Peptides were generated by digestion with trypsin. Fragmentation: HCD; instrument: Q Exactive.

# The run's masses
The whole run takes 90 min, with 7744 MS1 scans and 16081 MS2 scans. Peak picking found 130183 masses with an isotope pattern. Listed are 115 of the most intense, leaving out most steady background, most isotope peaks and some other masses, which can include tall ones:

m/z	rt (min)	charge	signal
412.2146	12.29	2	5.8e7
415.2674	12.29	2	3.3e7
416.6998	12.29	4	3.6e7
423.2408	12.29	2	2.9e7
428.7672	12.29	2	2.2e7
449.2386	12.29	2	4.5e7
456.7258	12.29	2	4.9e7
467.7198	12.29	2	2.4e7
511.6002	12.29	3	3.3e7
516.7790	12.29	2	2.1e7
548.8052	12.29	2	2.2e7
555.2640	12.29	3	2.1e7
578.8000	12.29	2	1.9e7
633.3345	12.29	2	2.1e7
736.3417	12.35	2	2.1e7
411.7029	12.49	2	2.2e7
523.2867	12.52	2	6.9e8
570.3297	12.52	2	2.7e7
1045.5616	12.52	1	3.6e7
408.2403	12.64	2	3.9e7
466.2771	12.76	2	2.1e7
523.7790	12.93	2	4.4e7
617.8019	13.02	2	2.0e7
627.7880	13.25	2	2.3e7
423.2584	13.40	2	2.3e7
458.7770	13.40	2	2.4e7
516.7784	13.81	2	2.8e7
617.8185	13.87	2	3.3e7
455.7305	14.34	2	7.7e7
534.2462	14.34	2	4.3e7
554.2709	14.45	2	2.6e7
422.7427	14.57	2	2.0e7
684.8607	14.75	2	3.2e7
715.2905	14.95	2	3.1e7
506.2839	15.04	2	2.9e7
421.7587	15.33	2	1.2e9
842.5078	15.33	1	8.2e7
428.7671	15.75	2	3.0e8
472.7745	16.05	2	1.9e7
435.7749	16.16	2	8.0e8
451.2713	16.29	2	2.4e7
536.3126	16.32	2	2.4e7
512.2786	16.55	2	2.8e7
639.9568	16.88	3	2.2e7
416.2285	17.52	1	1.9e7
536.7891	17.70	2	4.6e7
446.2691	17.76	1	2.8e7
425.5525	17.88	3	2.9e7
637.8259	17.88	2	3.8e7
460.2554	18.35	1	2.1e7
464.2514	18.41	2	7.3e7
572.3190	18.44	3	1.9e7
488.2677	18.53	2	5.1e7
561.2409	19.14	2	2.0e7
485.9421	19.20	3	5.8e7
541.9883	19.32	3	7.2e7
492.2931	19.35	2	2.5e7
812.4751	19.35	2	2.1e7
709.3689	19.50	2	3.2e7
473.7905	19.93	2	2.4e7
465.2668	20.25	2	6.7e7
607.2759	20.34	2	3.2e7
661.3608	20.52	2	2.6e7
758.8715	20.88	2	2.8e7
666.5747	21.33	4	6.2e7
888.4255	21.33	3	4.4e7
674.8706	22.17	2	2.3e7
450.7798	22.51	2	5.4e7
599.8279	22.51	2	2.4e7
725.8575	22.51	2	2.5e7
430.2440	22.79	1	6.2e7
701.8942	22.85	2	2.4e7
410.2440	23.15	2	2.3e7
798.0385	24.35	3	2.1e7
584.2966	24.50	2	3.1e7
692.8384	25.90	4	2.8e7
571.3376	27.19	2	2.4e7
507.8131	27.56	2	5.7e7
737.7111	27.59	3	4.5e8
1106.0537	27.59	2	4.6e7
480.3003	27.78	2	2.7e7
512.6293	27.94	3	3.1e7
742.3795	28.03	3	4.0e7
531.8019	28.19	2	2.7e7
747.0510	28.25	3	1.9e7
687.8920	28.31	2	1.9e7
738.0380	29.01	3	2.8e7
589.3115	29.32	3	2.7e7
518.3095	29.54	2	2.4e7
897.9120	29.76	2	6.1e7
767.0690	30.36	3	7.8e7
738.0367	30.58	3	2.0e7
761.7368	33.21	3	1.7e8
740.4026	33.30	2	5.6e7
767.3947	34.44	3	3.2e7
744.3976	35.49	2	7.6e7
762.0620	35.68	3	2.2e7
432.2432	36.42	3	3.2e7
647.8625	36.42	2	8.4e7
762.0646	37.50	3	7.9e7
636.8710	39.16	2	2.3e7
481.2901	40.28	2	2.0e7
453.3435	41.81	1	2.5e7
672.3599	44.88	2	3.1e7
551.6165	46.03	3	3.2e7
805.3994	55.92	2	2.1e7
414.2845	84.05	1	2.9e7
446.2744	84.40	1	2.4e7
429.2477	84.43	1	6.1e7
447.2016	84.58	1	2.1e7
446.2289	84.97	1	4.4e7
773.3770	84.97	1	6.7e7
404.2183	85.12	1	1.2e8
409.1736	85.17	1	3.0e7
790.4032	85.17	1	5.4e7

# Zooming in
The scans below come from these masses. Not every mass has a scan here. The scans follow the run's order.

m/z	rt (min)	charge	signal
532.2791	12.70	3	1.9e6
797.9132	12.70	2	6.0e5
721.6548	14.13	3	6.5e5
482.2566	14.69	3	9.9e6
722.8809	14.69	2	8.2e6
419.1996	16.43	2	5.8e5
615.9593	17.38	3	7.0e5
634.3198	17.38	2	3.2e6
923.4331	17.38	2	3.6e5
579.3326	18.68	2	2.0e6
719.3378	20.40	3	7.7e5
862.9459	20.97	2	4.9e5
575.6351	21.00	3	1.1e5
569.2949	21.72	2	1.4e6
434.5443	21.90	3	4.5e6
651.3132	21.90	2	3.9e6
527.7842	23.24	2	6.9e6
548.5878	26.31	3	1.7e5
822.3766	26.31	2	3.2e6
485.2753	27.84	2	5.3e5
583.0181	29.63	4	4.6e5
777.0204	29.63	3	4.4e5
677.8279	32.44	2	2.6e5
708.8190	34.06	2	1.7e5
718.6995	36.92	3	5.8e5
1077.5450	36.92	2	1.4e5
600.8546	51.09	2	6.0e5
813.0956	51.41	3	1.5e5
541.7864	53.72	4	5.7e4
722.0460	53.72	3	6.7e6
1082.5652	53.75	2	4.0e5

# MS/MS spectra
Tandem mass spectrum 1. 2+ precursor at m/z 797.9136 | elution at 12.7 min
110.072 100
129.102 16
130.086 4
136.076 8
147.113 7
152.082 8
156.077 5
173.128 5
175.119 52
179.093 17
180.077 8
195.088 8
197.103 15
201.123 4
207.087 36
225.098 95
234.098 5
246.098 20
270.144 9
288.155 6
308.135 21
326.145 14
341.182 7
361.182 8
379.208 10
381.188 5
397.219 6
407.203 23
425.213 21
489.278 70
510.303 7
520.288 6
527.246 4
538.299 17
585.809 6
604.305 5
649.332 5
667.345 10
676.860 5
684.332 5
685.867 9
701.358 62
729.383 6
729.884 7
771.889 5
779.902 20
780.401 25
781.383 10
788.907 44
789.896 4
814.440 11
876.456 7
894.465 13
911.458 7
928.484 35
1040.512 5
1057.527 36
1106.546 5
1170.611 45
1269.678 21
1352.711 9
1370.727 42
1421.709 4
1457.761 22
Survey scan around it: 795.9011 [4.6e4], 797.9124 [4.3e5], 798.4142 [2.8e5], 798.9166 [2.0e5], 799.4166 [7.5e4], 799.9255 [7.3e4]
Assignments:
175.119	y1
361.182	y3
489.278	y4
604.305	y5
701.358	y6
814.440	y7
928.484	y8
1057.527	y9
1170.611	y10
585.809	y10++
1269.678	y11
1370.727	y12
685.867	y12++
1457.761	y13
729.383	y13++
225.098	b2
326.145	b3
425.213	b4
538.299	b5
667.345	b6
781.383	b7
894.465	b8
1106.546	b10
684.332	y6-NH3
911.458	y8-NH3
1352.711	y12-H2O
676.860	y12-H2O++
207.087	b2-H2O
308.135	b3-H2O
407.203	b4-H2O
520.288	b5-H2O
649.332	b6-H2O
876.456	b8-H2O
197.103	a2
397.219	a4
510.303	a5
788.907	p-H2O++
173.128	internal TV-CO
201.123	internal TV
270.144	internal STV-H2O
288.155	internal STV
341.182	internal PDK
527.246	internal PDKAD
110.072	imm. H
729.884	y13++ M+1
Peptide candidates:
* HSTVLENLPDKADR - 0.99

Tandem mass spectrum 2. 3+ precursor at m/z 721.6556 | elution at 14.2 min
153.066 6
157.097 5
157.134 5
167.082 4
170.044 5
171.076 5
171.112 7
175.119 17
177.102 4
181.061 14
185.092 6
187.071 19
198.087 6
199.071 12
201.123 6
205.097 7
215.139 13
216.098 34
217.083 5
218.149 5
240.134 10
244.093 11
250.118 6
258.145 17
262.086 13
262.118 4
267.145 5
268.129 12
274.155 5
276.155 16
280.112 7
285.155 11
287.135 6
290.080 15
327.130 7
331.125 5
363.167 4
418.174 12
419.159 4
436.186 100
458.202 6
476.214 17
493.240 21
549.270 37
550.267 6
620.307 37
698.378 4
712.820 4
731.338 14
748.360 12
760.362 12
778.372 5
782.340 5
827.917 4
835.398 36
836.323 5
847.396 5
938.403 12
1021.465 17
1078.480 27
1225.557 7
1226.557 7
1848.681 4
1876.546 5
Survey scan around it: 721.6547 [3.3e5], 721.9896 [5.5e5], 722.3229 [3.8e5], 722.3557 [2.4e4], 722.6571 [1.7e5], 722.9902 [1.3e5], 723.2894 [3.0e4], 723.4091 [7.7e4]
Assignments:
276.155	y2
436.186	y3
549.270	y4
620.307	y5
748.360	y6
835.398	y7
1021.465	y9
1078.480	y10
1225.557	y11
493.240	b4
778.372	b7
938.403	b8
258.145	y2-H2O
418.174	y3-H2O
419.159	y3-NH3
731.338	y6-NH3
274.155	b2-H2O
476.214	b4-NH3
287.135	b5-NH3++
760.362	b7-H2O
157.097	internal PS-CO
167.082	internal PS-H2O
177.102	internal FG-CO
185.092	internal PS
187.071	internal GE
198.087	internal SQ-H2O
199.071	internal ES-H2O
205.097	internal FG
216.098	internal SQ
217.083	internal ES
244.093	internal GGE
262.086	internal TC[Carbamidomethyl]
262.118	internal FGG
290.080	internal C[Carbamidomethyl]E
331.125	internal GGES
1226.557	y11 M+1
Peptide candidates:
* KYSNPSTC[Carbamidomethyl]FGGESQAIC[Carbamidomethyl]EK - 0.99

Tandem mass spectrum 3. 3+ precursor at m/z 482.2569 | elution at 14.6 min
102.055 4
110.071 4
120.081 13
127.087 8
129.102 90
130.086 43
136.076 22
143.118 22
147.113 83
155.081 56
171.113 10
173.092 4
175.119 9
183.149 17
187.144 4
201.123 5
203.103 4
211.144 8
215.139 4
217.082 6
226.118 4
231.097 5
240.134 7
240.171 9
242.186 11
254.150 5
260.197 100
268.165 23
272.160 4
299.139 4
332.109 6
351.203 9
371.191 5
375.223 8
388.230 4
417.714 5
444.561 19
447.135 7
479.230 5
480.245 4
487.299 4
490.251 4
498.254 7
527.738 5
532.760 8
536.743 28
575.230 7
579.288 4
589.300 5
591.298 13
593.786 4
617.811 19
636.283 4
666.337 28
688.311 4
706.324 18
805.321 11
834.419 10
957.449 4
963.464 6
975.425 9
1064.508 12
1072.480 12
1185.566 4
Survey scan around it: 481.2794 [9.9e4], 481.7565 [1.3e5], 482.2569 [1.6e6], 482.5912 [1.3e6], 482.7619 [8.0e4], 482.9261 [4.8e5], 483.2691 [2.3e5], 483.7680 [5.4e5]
Assignments:
147.113	y1
260.197	y2
375.223	y3
490.251	y4
591.298	y5
706.324	y6
834.419	y7
417.714	y7++
963.464	y8
1064.508	y9
532.760	y9++
589.300	y10++
617.811	y11++
666.337	y12++
444.561	y12+++
211.144	b2
268.165	b3
1185.566	b11
129.102	y1-H2O
130.086	y1-NH3
242.186	y2-H2O
688.311	y6-H2O
183.149	a2
240.171	a3
127.087	internal PG-CO
143.118	internal GI-CO
155.081	internal PG
171.113	internal GI
187.144	internal IT-CO
203.103	internal TE-CO
215.139	internal IT
217.082	internal DT
231.097	internal TE
254.150	internal GIT-H2O
272.160	internal GIT
332.109	internal DTD
447.135	internal DTDD
498.254	internal PGITE
102.055	imm. E
Peptide candidates:
* LPGITEKDTDDIK - 0.99

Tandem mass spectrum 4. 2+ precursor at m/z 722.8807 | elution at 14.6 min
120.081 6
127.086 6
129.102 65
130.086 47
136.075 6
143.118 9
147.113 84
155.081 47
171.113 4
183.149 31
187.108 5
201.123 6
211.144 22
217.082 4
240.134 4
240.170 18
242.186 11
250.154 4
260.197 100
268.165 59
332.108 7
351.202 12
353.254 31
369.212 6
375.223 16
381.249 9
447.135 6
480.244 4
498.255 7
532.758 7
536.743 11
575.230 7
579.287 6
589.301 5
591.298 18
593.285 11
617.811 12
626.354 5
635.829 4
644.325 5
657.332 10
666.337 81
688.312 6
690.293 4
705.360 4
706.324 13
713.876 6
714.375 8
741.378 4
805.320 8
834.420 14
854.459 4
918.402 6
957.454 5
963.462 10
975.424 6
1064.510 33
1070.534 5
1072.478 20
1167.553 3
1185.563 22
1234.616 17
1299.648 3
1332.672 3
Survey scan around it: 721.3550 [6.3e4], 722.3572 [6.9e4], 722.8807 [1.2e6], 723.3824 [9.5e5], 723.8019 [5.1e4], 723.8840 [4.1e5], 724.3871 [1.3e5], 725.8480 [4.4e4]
The same neutral mass as scan 3, in a different charge state and at about the same time. Recurring here: scan 3's y6, y7, y8, y9, y9++, y10++, y11++ and y12++.
Assignments:
147.113	y1
260.197	y2
375.223	y3
591.298	y5
706.324	y6
834.420	y7
963.462	y8
1064.510	y9
532.758	y9++
589.301	y10++
1234.616	y11
617.811	y11++
666.337	y12++
211.144	b2
268.165	b3
381.249	b4
854.459	b8
1070.534	b10
1185.563	b11
593.285	b11++
129.102	y1-H2O
130.086	y1-NH3
242.186	y2-H2O
688.312	y6-H2O
657.332	y12-H2O++
250.154	b3-H2O
1167.553	b11-H2O
183.149	a2
240.170	a3
353.254	a4
713.876	p-H2O++
127.086	internal PG-CO
143.118	internal GI-CO
155.081	internal PG
171.113	internal GI
217.082	internal DT
332.108	internal DTD
369.212	internal PGIT
447.135	internal DTDD
498.255	internal PGITE
626.354	internal PGITEK
714.375	p-H2O++ M+1
Peptide candidates:
* LPGITEKDTDDIK - 0.99

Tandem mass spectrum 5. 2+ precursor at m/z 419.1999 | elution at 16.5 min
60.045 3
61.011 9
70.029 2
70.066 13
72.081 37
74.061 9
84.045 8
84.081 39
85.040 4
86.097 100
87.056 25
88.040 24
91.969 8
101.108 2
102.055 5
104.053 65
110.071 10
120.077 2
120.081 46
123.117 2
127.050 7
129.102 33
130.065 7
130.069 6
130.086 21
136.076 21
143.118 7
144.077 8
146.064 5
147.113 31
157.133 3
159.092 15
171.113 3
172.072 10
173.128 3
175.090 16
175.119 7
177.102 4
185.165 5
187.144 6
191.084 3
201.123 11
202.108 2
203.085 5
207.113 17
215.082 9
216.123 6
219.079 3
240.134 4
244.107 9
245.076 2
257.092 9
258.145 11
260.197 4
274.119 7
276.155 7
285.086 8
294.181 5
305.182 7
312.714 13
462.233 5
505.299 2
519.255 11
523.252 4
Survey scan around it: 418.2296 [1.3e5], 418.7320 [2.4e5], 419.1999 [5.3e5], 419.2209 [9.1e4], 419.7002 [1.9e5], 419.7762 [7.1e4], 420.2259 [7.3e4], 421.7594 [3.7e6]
Assignments:
147.113	y1
276.155	y2
462.233	y3
519.255	y4
172.072	b2
129.102	y1-H2O
130.086	y1-NH3
258.145	y2-H2O
87.056	a1
144.077	a2
84.045	imm. E-H2O
84.081	imm. K-NH3
101.108	imm. K
102.055	imm. E
120.081	imm. F
159.092	imm. W
Peptide candidates:
* NGFGWEK - 0.85

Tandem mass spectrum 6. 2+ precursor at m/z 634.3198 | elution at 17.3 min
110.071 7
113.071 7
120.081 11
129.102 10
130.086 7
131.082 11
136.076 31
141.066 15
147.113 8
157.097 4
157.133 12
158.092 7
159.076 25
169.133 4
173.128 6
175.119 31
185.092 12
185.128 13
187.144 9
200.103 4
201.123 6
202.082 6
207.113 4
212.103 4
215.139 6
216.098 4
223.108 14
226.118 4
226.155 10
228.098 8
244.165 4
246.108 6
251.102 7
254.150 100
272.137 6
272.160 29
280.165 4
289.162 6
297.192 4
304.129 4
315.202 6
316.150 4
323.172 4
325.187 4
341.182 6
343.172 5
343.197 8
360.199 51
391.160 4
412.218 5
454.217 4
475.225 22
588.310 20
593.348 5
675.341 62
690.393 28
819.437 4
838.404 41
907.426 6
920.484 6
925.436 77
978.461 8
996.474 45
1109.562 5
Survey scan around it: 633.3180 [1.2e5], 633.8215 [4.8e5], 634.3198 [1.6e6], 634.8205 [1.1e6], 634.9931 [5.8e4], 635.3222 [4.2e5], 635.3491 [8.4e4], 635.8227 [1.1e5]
Assignments:
175.119	y1
289.162	y2
360.199	y3
475.225	y4
588.310	y5
675.341	y6
838.404	y7
925.436	y8
996.474	y9
1109.562	y10
159.076	b2
272.160	b3
343.197	b4
158.092	y1-NH3
272.137	y2-NH3
343.172	y3-NH3
907.426	y8-H2O
454.217	y8-H2O++
978.461	y9-H2O
141.066	b2-H2O
254.150	b3-H2O
325.187	b4-H2O
412.218	b5-H2O
131.082	a2
244.165	a3
315.202	a4
157.133	internal LA-CO
173.128	internal SL-CO
185.128	internal LA
187.144	internal TL-CO
201.123	internal SL
215.139	internal TL
223.108	internal SY-CO
251.102	internal SY
316.150	internal SLD
136.076	imm. Y
Peptide candidates:
* GTLASYSLDANR - 0.99

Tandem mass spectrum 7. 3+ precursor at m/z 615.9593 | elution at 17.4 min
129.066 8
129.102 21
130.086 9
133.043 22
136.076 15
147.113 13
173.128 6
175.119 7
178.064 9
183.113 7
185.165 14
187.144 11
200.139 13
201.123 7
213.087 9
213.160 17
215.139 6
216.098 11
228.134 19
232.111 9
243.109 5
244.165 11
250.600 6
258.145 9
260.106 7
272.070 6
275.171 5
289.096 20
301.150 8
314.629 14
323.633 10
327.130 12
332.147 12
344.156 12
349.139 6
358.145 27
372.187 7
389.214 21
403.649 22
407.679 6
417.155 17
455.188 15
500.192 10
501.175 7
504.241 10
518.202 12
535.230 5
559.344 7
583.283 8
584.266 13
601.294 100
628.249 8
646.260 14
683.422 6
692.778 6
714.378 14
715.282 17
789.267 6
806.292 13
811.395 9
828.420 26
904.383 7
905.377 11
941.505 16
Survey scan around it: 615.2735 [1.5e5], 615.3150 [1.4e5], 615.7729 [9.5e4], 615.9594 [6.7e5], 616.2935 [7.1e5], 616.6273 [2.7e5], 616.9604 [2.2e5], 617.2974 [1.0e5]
Assignments:
147.113	y1
275.171	y2
389.214	y3
504.241	y4
601.294	y5
301.150	y5++
714.378	y6
828.420	y7
941.505	y8
289.096	b2
417.155	b3
518.202	b4
646.260	b5
806.292	b6
129.102	y1-H2O
130.086	y1-NH3
258.145	y2-NH3
372.187	y3-NH3
583.283	y5-H2O
584.266	y5-NH3
811.395	y7-NH3
272.070	b2-NH3
500.192	b4-H2O
501.175	b4-NH3
628.249	b5-H2O
789.267	b6-NH3
133.043	a1
185.165	internal VI-CO
200.139	internal IN-CO
213.087	internal PD
213.160	internal VI
228.134	internal IN
232.111	internal C[Carbamidomethyl]V-CO
243.109	internal NQ
260.106	internal C[Carbamidomethyl]V
327.130	internal PDN
455.188	internal PDNQ
Peptide candidates:
* C[Carbamidomethyl]QQTQC[Carbamidomethyl]VINLPDNQK - 0.99

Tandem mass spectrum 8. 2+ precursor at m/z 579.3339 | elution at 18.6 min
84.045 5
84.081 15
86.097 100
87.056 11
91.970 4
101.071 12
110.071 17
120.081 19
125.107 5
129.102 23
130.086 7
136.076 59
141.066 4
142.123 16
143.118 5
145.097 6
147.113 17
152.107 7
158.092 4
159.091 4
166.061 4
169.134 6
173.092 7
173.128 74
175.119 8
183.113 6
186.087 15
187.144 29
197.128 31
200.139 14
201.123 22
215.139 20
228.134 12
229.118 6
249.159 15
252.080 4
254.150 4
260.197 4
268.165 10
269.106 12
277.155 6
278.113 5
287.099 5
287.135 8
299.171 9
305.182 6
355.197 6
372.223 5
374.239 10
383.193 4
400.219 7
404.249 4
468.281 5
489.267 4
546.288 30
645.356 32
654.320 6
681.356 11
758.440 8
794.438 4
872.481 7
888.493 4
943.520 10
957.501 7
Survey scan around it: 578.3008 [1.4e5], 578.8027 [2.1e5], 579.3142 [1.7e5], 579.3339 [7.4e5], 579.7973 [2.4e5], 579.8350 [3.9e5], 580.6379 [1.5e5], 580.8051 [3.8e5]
Assignments:
147.113	y1
260.197	y2
374.239	y3
489.267	y4
546.288	y5
645.356	y6
758.440	y7
872.481	y8
943.520	y9
215.139	b2
400.219	b4
129.102	y1-H2O
130.086	y1-NH3
197.128	b2-H2O
268.165	b3-H2O
383.193	b4-NH3
187.144	a2
372.223	a4
287.099	internal GDN
287.135	internal TAN
299.171	internal ANI
84.081	imm. K-NH3
86.097	imm. L/I
87.056	imm. N
Peptide candidates:
* LTANIVGDNLK - 0.99

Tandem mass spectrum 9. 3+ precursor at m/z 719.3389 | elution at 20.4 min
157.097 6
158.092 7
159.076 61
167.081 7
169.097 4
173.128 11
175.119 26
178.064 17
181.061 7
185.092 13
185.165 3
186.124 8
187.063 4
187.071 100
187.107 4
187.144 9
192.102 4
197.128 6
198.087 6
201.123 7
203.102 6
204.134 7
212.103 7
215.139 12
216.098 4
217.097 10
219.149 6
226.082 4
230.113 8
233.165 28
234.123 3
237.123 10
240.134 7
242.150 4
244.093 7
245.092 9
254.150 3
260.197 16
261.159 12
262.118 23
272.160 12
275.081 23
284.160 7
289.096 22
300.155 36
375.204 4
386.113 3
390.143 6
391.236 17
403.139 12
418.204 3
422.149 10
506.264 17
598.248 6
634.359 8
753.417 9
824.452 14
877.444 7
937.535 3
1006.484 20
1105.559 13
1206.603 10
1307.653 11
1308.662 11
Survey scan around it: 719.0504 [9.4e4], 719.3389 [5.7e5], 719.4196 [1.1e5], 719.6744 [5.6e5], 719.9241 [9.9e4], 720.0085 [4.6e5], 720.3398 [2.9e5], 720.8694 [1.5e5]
Assignments:
260.197	y2
391.236	y3
506.264	y4
634.359	y5
877.444	y7
1006.484	y8
1105.559	y9
1206.603	y10
1307.653	y11
187.071	b2
300.155	b3
159.076	a2
272.160	a3
173.128	internal TV-CO
185.092	internal TT-H2O
201.123	internal TV
203.102	internal TT
212.103	internal QT-H2O
216.098	internal EN-CO
226.082	internal EN-H2O
230.113	internal QT
233.165	internal IF-CO
234.123	internal FN-CO
244.093	internal EN
261.159	internal IF
262.118	internal FN
275.081	internal NC[Carbamidomethyl]
289.096	internal C[Carbamidomethyl]Q
375.204	internal IFN
390.143	internal C[Carbamidomethyl]QT
403.139	internal NC[Carbamidomethyl]Q
422.149	internal FNC[Carbamidomethyl]
1308.662	y11 M+1
Peptide candidates:
* GEIFNC[Carbamidomethyl]QTTVENEKDMLK - 0.99

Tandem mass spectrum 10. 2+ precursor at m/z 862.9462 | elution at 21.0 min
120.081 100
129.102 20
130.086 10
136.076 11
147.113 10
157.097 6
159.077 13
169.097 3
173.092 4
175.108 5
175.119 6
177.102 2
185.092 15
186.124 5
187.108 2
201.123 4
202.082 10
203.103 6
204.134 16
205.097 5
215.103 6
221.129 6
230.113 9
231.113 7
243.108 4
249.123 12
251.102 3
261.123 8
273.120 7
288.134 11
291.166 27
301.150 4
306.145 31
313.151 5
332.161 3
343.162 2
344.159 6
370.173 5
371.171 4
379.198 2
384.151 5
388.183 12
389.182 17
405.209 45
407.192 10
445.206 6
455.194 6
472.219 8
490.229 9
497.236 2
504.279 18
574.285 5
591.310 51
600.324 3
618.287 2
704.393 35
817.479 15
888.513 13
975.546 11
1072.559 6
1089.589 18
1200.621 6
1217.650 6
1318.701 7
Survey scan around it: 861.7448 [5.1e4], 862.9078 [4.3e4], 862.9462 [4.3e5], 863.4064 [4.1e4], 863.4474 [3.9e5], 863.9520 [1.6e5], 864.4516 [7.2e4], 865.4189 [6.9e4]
Assignments:
147.113	y1
204.134	y2
291.166	y3
405.209	y4
504.279	y5
591.310	y6
704.393	y7
817.479	y8
888.513	y9
975.546	y10
1089.589	y11
1217.650	y12
1318.701	y13
159.077	b2
306.145	b3
407.192	b4
129.102	y1-H2O
130.086	y1-NH3
186.124	y2-H2O
187.108	y2-NH3
388.183	y4-NH3
574.285	y6-NH3
1072.559	y11-NH3
1200.621	y12-NH3
600.324	y12-H2O++
288.134	b3-H2O
389.182	b4-H2O
490.229	b5-H2O
618.287	b6-H2O
379.198	a4
175.108	internal TT-CO
177.102	internal GF-CO
185.092	internal TT-H2O
201.123	internal LS
202.082	internal NS
203.103	internal TT
205.097	internal GF
221.129	internal FT-CO
230.113	internal TQ
231.113	internal FT-H2O
243.108	internal QN
249.123	internal FT
273.120	internal NSA
301.150	internal SVN
344.159	internal TQN
445.206	internal TTQN
120.081	imm. F
Peptide candidates:
* TGFTTQNSAILSVNSGK - 0.99

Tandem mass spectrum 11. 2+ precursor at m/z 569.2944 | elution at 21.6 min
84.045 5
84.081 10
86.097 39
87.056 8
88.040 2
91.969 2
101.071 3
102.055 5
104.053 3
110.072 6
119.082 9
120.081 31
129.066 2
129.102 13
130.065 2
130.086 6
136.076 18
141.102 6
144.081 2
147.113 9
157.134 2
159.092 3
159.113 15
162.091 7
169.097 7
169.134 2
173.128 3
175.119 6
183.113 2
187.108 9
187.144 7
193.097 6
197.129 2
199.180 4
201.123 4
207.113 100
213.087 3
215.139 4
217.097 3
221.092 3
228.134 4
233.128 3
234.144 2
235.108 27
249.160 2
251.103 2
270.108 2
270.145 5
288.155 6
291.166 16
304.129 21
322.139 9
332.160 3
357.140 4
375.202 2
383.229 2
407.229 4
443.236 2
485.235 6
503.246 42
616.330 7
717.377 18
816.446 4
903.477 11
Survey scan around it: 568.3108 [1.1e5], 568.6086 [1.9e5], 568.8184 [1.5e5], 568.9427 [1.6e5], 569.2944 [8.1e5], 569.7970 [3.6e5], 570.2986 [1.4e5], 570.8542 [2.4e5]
Assignments:
147.113	y1
234.144	y2
291.166	y3
503.246	y5
616.330	y6
717.377	y7
816.446	y8
903.477	y9
235.108	b2
322.139	b3
129.102	y1-H2O
130.086	y1-NH3
485.235	y5-H2O
443.236	y9-H2O++
217.097	b2-H2O
304.129	b3-H2O
207.113	a2
159.113	internal SV-CO
169.097	internal SV-H2O
173.128	internal VT-CO
183.113	internal VT-H2O
187.108	internal SV
187.144	internal TL-CO
197.129	internal TL-H2O
201.123	internal VT
213.087	internal PD
215.139	internal TL
270.108	internal PDG
270.145	internal SVT-H2O
288.155	internal SVT
357.140	internal PDGS
84.081	imm. K-NH3
86.097	imm. L/I
88.040	imm. D
120.081	imm. F
Peptide candidates:
* SFSVTLPDGSK - 0.99

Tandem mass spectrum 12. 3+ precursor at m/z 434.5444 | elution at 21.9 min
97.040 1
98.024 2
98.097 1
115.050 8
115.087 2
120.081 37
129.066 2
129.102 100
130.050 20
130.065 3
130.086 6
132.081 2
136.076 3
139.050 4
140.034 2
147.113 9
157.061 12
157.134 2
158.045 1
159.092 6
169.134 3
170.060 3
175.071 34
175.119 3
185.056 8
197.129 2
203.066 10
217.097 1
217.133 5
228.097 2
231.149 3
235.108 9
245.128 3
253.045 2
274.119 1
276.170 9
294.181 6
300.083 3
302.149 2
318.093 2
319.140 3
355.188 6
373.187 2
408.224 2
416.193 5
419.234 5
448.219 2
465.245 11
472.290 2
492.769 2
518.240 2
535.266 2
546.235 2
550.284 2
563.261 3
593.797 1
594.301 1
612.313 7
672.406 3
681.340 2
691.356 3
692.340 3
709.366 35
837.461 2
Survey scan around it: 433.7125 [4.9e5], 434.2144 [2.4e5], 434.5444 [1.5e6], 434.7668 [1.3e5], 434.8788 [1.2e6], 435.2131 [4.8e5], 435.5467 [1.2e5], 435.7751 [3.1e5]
Assignments:
147.113	y1
294.181	y2
408.224	y3
465.245	y4
612.313	y5
709.366	y6
355.188	y6++
837.461	y7
419.234	y7++
492.769	y8++
550.284	y9++
593.797	y10++
203.066	b2
318.093	b3
129.102	y1-H2O
130.086	y1-NH3
276.170	y2-H2O
448.219	y4-NH3
692.340	y6-NH3
185.056	b2-H2O
300.083	b3-H2O
175.071	a2
217.133	internal PF-CO
245.128	internal PF
302.149	internal PFG
319.140	internal FGN
416.193	internal PFGN
563.261	internal PFGNF
120.081	imm. F
594.301	y10++ M+1
Peptide candidates:
* DSDFKPFGNFK - 0.99

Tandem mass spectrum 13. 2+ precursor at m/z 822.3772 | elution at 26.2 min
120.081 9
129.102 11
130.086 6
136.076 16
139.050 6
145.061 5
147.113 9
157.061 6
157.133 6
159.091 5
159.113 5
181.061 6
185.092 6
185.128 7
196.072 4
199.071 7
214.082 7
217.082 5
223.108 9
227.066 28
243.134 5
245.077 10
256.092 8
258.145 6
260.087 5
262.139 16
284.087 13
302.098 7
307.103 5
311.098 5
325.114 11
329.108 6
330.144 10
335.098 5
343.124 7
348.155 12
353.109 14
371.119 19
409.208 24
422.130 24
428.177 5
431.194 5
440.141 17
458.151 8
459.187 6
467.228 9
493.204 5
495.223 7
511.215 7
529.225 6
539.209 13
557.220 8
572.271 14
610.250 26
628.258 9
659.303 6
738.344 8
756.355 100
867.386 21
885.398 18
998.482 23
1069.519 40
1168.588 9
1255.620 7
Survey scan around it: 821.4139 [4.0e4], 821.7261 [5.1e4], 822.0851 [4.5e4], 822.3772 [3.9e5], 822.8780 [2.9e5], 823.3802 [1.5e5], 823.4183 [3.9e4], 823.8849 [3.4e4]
Assignments:
147.113	y1
262.139	y2
409.208	y3
572.271	y4
659.303	y5
756.355	y6
885.398	y7
998.482	y8
1069.519	y9
1168.588	y10
1255.620	y11
245.077	b2
302.098	b3
129.102	y1-H2O
130.086	y1-NH3
738.344	y6-H2O
867.386	y7-H2O
227.066	b2-H2O
284.087	b3-H2O
371.119	b4-H2O
458.151	b5-H2O
557.220	b6-H2O
628.258	b7-H2O
217.082	a2
145.061	internal GS
157.133	internal AL-CO
185.092	internal PS
185.128	internal AL
243.134	internal LE
258.145	internal SVA
260.087	internal DGS
330.144	internal PSY-H2O
348.155	internal PSY
495.223	internal PSYF
610.250	internal PSYFD
120.081	imm. F
136.076	imm. Y
Peptide candidates:
* EDGSSVALEPSYFDK - 0.99

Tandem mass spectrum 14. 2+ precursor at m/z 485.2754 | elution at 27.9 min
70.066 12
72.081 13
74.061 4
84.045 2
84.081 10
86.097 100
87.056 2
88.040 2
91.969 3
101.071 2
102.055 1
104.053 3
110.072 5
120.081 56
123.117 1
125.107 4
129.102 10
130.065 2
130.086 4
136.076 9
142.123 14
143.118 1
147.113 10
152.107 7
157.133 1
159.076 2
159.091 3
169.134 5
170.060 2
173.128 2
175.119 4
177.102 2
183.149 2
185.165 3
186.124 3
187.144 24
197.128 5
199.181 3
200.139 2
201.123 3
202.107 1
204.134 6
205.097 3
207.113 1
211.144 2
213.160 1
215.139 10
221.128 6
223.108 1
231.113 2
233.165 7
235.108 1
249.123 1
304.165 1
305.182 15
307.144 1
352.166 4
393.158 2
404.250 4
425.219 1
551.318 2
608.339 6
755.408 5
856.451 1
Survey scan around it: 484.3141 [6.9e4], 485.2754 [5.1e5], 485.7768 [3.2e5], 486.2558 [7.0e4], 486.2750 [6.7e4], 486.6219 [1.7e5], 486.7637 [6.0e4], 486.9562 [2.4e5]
Assignments:
147.113	y1
204.134	y2
305.182	y3
404.250	y4
551.318	y5
608.339	y6
755.408	y7
856.451	y8
215.139	b2
129.102	y1-H2O
130.086	y1-NH3
186.124	y2-H2O
197.128	b2-H2O
187.144	a2
159.076	internal TG
173.128	internal VT-CO
177.102	internal FG-CO
201.123	internal VT
205.097	internal FG
221.128	internal TF-CO
231.113	internal TF-H2O
249.123	internal TF
304.165	internal GFV
352.166	internal FGF
72.081	imm. V
74.061	imm. T
84.081	imm. K-NH3
86.097	imm. L/I
120.081	imm. F
Peptide candidates:
* LTFGFVTGK - 0.99

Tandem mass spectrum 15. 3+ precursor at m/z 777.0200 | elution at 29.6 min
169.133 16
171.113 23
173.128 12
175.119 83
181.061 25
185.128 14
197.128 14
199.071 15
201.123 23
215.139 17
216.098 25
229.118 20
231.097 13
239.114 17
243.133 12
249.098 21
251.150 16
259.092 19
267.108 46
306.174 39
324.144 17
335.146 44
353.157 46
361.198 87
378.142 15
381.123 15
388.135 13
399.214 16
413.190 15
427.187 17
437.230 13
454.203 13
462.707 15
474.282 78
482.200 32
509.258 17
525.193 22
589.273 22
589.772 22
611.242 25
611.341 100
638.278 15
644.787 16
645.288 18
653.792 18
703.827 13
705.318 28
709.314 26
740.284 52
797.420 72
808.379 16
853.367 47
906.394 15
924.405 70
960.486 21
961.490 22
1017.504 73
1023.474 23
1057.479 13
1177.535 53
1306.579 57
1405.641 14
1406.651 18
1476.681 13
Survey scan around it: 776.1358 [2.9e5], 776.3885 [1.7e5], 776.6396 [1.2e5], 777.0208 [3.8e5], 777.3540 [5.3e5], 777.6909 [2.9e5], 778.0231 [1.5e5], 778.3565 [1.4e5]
Assignments:
175.119	y1
361.198	y2
474.282	y3
611.341	y4
306.174	y4++
797.420	y5
399.214	y5++
960.486	y6
1017.504	y7
509.258	y7++
1177.535	y8
589.273	y8++
1306.579	y9
653.792	y9++
1405.641	y10
1476.681	y11
1057.479	y16++
705.318	y16+++
216.098	b2
353.157	b3
482.200	b4
611.242	b5
740.284	b6
853.367	b7
427.187	b7++
924.405	b8
462.707	b8++
1023.474	b9
644.787	y9-H2O++
199.071	b2-NH3
335.146	b3-H2O
906.394	b8-H2O
454.203	a4
171.113	internal AV
185.128	internal LA
201.123	internal VE-CO
215.139	internal EL-CO
229.118	internal VE
231.097	internal EE-CO
239.114	internal HE-CO
243.133	internal EL
249.098	internal HE-H2O
251.150	internal HL
259.092	internal EE
267.108	internal HE
324.144	internal WH
381.123	internal C[Carbamidomethyl]GY
388.135	internal EEE
437.230	internal WHL
525.193	internal HEEE
589.772	y8++ M+1
645.288	y9-H2O++ M+1
961.490	y6 M+1
1406.651	y10 M+1
Peptide candidates:
* SQHEEELAVEC[Carbamidomethyl]GYWHLWR - 0.99

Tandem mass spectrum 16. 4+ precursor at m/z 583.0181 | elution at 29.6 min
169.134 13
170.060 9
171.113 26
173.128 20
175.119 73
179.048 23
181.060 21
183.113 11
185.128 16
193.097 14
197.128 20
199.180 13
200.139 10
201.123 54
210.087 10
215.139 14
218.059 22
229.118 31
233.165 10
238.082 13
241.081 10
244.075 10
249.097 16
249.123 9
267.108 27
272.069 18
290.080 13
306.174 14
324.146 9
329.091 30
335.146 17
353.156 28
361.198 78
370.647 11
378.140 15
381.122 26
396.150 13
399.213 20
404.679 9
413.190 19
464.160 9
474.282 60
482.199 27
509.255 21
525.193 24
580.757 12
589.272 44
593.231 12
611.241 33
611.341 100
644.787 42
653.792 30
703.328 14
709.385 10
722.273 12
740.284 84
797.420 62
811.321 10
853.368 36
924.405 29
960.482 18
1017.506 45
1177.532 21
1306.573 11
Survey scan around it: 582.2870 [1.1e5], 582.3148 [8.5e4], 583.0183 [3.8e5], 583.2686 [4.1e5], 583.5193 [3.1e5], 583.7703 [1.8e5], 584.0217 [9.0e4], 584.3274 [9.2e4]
The same neutral mass as scan 15, at another charge and at about the same time. Recurring here: that scan's y5++, y6, y7, y7++, y8, y8++, y9 and y9++.
Assignments:
175.119	y1
361.198	y2
474.282	y3
611.341	y4
306.174	y4++
797.420	y5
399.213	y5++
960.482	y6
1017.506	y7
509.255	y7++
1177.532	y8
589.272	y8++
1306.573	y9
653.792	y9++
703.328	y10++
353.156	b3
482.199	b4
611.241	b5
740.284	b6
370.647	b6++
853.368	b7
924.405	b8
580.757	y8-NH3++
644.787	y9-H2O++
335.146	b3-H2O
593.231	b5-H2O
722.273	b6-H2O
171.113	internal AV
185.128	internal LA
201.123	internal VE-CO
218.059	internal C[Carbamidomethyl]G
229.118	internal VE
249.097	internal HE-H2O
267.108	internal HE
272.069	internal EC[Carbamidomethyl]-H2O
290.080	internal EC[Carbamidomethyl]
324.146	internal WH
378.140	internal HEE-H2O
381.122	internal C[Carbamidomethyl]GY
396.150	internal HEE
525.193	internal HEEE
Peptide candidates:
* SQHEEELAVEC[Carbamidomethyl]GYWHLWR - 0.99

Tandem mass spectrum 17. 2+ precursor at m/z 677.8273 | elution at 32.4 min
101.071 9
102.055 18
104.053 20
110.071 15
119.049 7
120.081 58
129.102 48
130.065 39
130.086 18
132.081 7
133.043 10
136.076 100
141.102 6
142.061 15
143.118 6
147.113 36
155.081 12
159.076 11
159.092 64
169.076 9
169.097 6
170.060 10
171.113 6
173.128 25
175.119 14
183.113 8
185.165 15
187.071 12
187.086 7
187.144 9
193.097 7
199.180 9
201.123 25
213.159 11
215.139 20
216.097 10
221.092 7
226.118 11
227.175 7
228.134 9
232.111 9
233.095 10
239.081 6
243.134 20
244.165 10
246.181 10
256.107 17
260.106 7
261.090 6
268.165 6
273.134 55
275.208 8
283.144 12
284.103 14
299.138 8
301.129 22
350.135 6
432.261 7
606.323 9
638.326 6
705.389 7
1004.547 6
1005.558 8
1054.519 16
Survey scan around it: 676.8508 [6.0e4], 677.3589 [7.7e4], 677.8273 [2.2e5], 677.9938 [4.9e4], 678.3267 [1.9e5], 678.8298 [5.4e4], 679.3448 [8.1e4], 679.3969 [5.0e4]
Assignments:
147.113	y1
246.181	y2
432.261	y3
606.323	y5
705.389	y6
1054.519	y9
301.129	b2
129.102	y1-H2O
130.086	y1-NH3
284.103	b2-NH3
273.134	a2
350.135	internal GYE
102.055	imm. E
136.076	imm. Y
159.092	imm. W
Peptide candidates:
* NWGYEVSSWVK - 0.98

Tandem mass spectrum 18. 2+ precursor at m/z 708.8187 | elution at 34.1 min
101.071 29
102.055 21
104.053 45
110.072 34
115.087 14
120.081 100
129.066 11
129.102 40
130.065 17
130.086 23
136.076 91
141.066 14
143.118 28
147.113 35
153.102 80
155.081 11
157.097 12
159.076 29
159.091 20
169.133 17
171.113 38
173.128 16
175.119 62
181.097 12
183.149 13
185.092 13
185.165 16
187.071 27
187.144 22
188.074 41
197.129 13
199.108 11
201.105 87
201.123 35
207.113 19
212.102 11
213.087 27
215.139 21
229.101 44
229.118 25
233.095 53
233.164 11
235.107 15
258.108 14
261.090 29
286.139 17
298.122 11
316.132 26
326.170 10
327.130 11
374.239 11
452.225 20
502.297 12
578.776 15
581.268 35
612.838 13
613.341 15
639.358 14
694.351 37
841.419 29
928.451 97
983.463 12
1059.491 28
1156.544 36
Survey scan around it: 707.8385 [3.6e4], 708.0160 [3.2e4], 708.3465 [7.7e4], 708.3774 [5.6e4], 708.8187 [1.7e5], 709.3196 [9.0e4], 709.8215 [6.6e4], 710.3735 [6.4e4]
Assignments:
175.119	y1
452.225	y3
581.268	y4
694.351	y5
841.419	y6
928.451	y7
1059.491	y8
1156.544	y9
578.776	y9++
261.090	b2
233.095	a2
298.122	internal PMS-H2O
316.132	internal PMS
102.055	imm. E
104.053	imm. M
120.081	imm. F
136.076	imm. Y
Peptide candidates:
* MEPMSFIENYR - 0.99

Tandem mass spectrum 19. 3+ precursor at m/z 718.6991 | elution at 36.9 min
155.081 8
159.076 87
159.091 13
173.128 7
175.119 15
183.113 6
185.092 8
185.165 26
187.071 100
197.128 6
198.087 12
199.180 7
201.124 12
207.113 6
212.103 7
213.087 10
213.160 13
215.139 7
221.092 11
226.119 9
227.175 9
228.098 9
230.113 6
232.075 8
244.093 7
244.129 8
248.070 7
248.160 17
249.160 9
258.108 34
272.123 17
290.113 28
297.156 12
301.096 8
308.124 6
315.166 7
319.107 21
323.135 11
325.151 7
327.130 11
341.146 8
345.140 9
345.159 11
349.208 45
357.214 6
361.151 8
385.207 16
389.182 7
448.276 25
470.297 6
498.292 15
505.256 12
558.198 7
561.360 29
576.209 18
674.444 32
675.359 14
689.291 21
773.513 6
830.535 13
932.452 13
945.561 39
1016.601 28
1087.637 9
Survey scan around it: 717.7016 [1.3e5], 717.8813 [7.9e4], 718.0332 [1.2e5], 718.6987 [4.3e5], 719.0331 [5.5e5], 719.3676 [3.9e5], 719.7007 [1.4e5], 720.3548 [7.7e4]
Assignments:
248.160	y2
349.208	y3
448.276	y4
561.360	y5
674.444	y6
773.513	y7
830.535	y8
945.561	y9
1016.601	y10
1087.637	y11
187.071	b2
258.108	b3
345.140	b4
576.209	b6
689.291	b7
327.130	b4-H2O
558.198	b6-H2O
159.076	a2
230.113	a3
173.128	internal VT-CO
183.113	internal VT-H2O
185.165	internal VI-CO
199.180	internal IL-CO
201.124	internal VT
213.160	internal VI
221.092	internal YG
227.175	internal IL
232.075	internal C[Carbamidomethyl]A
244.093	internal AN[Deamidated]G
248.070	internal SC[Carbamidomethyl]
272.123	internal N[Deamidated]GV
290.113	internal YGS-H2O
301.096	internal ASC[Carbamidomethyl]-H2O
308.124	internal YGS
319.107	internal ASC[Carbamidomethyl]
345.159	internal C[Carbamidomethyl]AI
385.207	internal N[Deamidated]GVI
Peptide candidates:
* DAASC[Carbamidomethyl]AIYGSAAAN[Deamidated]GVILVTTK - 0.99

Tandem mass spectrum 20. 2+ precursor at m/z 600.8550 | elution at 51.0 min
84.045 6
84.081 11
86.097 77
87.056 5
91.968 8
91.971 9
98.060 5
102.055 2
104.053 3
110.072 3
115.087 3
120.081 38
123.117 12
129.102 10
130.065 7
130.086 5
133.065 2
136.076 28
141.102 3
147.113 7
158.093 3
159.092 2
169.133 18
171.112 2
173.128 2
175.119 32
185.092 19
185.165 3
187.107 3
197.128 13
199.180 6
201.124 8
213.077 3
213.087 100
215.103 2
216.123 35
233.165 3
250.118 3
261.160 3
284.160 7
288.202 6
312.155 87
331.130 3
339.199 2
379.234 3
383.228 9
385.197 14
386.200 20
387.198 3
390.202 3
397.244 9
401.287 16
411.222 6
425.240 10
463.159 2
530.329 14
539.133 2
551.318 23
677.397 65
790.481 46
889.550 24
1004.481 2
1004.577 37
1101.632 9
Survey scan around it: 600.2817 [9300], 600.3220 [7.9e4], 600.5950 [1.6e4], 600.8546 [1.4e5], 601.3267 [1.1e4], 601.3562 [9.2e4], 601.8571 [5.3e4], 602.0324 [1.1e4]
Assignments:
175.119	y1
288.202	y2
401.287	y3
530.329	y4
677.397	y5
339.199	y5++
790.481	y6
889.550	y7
1004.577	y8
1101.632	y9
551.318	y9++
197.128	b2
312.155	b3
411.222	b4
158.093	y1-NH3
169.133	a2
284.160	a3
383.228	a4
185.092	internal PD-CO
187.107	internal DV-CO
213.087	internal PD
215.103	internal DV
233.165	internal IF-CO
261.160	internal IF
390.202	internal IFE
425.240	internal PDVI
84.045	imm. E-H2O
86.097	imm. L/I
102.055	imm. E
120.081	imm. F
Peptide candidates:
* VPDVIFELLR - 0.99

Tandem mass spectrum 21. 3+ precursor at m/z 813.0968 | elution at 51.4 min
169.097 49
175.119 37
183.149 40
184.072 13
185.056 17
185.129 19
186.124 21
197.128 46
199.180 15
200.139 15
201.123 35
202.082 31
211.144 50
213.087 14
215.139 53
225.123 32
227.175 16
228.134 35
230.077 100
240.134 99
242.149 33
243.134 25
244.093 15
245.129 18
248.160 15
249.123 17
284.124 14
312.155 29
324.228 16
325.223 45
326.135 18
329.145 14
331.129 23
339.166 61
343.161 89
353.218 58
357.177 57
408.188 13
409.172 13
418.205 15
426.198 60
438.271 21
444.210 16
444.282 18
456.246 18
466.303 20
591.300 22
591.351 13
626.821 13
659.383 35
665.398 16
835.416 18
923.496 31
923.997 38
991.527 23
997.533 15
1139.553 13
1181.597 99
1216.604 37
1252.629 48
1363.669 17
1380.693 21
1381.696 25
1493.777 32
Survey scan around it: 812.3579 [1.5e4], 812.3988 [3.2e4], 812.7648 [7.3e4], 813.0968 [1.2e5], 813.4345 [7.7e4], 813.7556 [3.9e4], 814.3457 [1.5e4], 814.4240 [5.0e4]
Assignments:
175.119	y1
418.205	y3
659.383	y5
1181.597	y9
591.300	y9++
1252.629	y10
626.821	y10++
1380.693	y11
1493.777	y12
923.496	y16++
230.077	b2
343.161	b3
444.210	b4
1363.669	y11-NH3
326.135	b3-NH3
426.198	b4-H2O
202.082	a2
240.134	internal PAA
353.218	internal PAAI
466.303	internal PAAIL
923.997	y16++ M+1
1381.696	y11 M+1
Peptide candidates:
* NDLTFPAAILQAPFYDLKQDR isolated at M+1 - 0.99

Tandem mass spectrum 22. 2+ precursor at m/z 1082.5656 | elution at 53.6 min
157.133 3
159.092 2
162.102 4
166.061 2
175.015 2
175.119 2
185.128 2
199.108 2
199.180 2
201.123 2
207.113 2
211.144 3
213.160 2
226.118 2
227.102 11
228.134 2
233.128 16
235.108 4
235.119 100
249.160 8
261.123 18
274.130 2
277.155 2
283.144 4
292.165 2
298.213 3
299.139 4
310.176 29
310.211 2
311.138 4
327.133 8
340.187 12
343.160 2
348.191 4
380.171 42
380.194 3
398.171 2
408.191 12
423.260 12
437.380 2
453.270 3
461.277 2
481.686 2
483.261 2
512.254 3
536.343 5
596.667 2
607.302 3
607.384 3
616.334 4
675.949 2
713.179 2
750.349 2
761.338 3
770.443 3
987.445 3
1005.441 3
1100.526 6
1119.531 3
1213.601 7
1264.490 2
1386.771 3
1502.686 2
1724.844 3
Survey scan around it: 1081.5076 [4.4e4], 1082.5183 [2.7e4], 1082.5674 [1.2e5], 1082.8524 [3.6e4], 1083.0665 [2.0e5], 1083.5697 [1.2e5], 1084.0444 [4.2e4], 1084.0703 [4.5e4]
Assignments:
310.176	y2
423.260	y3
536.343	y4
607.384	y5
770.443	y6
235.119	b2
1005.441	b8
292.165	y2-H2O
380.171	b3-H2O
761.338	b6-H2O
987.445	b8-H2O
1100.526	b9-H2O
1213.601	b10-H2O
607.302	b10-H2O++
157.133	internal AI-CO
185.128	internal AI
199.108	internal PE-CO
207.113	internal YA-CO
227.102	internal PE
233.128	internal PY-CO
235.108	internal YA
249.160	internal LY-CO
261.123	internal PY
277.155	internal LY
283.144	internal YF-CO
298.213	internal AII
299.139	internal YY-CO
311.138	internal YF
327.133	internal YY
340.187	internal PEL
348.191	internal YAI
398.171	internal YYA
408.191	internal PYF
453.270	internal PELL
461.277	internal YAII
616.334	internal PELLY
Peptide candidates:
* HPYFYAPELLYYAIIYK - 0.90

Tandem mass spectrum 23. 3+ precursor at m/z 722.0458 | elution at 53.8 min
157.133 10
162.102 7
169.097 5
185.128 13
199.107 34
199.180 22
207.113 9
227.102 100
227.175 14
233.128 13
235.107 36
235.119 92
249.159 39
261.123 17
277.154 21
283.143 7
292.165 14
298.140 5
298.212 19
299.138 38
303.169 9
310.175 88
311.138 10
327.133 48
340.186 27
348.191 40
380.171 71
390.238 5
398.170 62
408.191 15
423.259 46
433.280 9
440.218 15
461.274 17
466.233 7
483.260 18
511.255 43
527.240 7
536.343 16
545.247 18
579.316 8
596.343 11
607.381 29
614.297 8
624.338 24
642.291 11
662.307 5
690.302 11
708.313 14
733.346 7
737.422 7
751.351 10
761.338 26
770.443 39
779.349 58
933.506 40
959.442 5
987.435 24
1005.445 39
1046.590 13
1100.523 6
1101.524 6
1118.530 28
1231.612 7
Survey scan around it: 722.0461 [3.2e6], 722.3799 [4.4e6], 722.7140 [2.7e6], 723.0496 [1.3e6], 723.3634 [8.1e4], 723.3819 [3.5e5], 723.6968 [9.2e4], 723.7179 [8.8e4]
The same neutral mass as scan 22, at another charge and at about the same time. Recurring here: that scan's b2, b8, y2, y3, y4, y5 and y6.
Assignments:
310.175	y2
423.259	y3
536.343	y4
607.381	y5
770.443	y6
933.506	y7
1046.590	y8
235.119	b2
545.247	b4
708.313	b5
779.349	b6
1005.445	b8
1118.530	b9
1231.612	b10
292.165	y2-H2O
380.171	b3-H2O
527.240	b4-H2O
690.302	b5-H2O
761.338	b6-H2O
987.435	b8-H2O
1100.523	b9-H2O
751.351	a6
157.133	internal AI-CO
169.097	internal AP
185.128	internal AI
199.107	internal PE-CO
199.180	internal LL-CO
207.113	internal YA-CO
227.102	internal PE
227.175	internal LL
233.128	internal PY-CO
235.107	internal YA
249.159	internal LY-CO
261.123	internal PY
277.154	internal LY
283.143	internal YF-CO
298.140	internal APE
298.212	internal AII
299.138	internal YY-CO
311.138	internal YF
327.133	internal YY
340.186	internal PEL
348.191	internal YAI
390.238	internal LLY
398.170	internal YYA
408.191	internal PYF
440.218	internal LYY
461.274	internal YAII
511.255	internal LYYA
642.291	internal PYFYA
1101.524	b9-H2O M+1
Peptide candidates:
* HPYFYAPELLYYAIIYK - 0.99

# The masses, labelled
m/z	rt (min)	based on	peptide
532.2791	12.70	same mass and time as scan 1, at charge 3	HSTVLENLPDKADR
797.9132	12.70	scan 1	HSTVLENLPDKADR
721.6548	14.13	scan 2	KYSNPSTC[Carbamidomethyl]FGGESQAIC[Carbamidomethyl]EK
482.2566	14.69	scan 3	LPGITEKDTDDIK
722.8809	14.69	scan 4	LPGITEKDTDDIK
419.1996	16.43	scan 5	NGFGWEK
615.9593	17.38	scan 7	C[Carbamidomethyl]QQTQC[Carbamidomethyl]VINLPDNQK
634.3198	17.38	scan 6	GTLASYSLDANR
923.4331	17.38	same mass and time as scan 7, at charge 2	C[Carbamidomethyl]QQTQC[Carbamidomethyl]VINLPDNQK
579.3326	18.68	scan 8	LTANIVGDNLK
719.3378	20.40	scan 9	GEIFNC[Carbamidomethyl]QTTVENEKDMLK
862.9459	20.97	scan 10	TGFTTQNSAILSVNSGK
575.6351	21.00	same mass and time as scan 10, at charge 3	TGFTTQNSAILSVNSGK
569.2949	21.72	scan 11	SFSVTLPDGSK
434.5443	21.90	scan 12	DSDFKPFGNFK
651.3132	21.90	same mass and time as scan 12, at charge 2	DSDFKPFGNFK
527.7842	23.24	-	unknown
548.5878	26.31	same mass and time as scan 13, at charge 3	EDGSSVALEPSYFDK
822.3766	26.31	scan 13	EDGSSVALEPSYFDK
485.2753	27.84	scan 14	LTFGFVTGK
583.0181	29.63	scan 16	SQHEEELAVEC[Carbamidomethyl]GYWHLWR
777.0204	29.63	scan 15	SQHEEELAVEC[Carbamidomethyl]GYWHLWR
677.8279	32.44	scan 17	NWGYEVSSWVK
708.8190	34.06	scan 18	MEPMSFIENYR
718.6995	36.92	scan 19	DAASC[Carbamidomethyl]AIYGSAAAN[Deamidated]GVILVTTK
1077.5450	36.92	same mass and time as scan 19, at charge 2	DAASC[Carbamidomethyl]AIYGSAAAN[Deamidated]GVILVTTK
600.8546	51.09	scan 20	VPDVIFELLR
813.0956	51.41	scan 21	NDLTFPAAILQAPFYDLKQDR isolated at M+1
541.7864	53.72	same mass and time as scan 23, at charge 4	HPYFYAPELLYYAIIYK
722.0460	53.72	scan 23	HPYFYAPELLYYAIIYK
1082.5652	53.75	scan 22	HPYFYAPELLYYAIIYK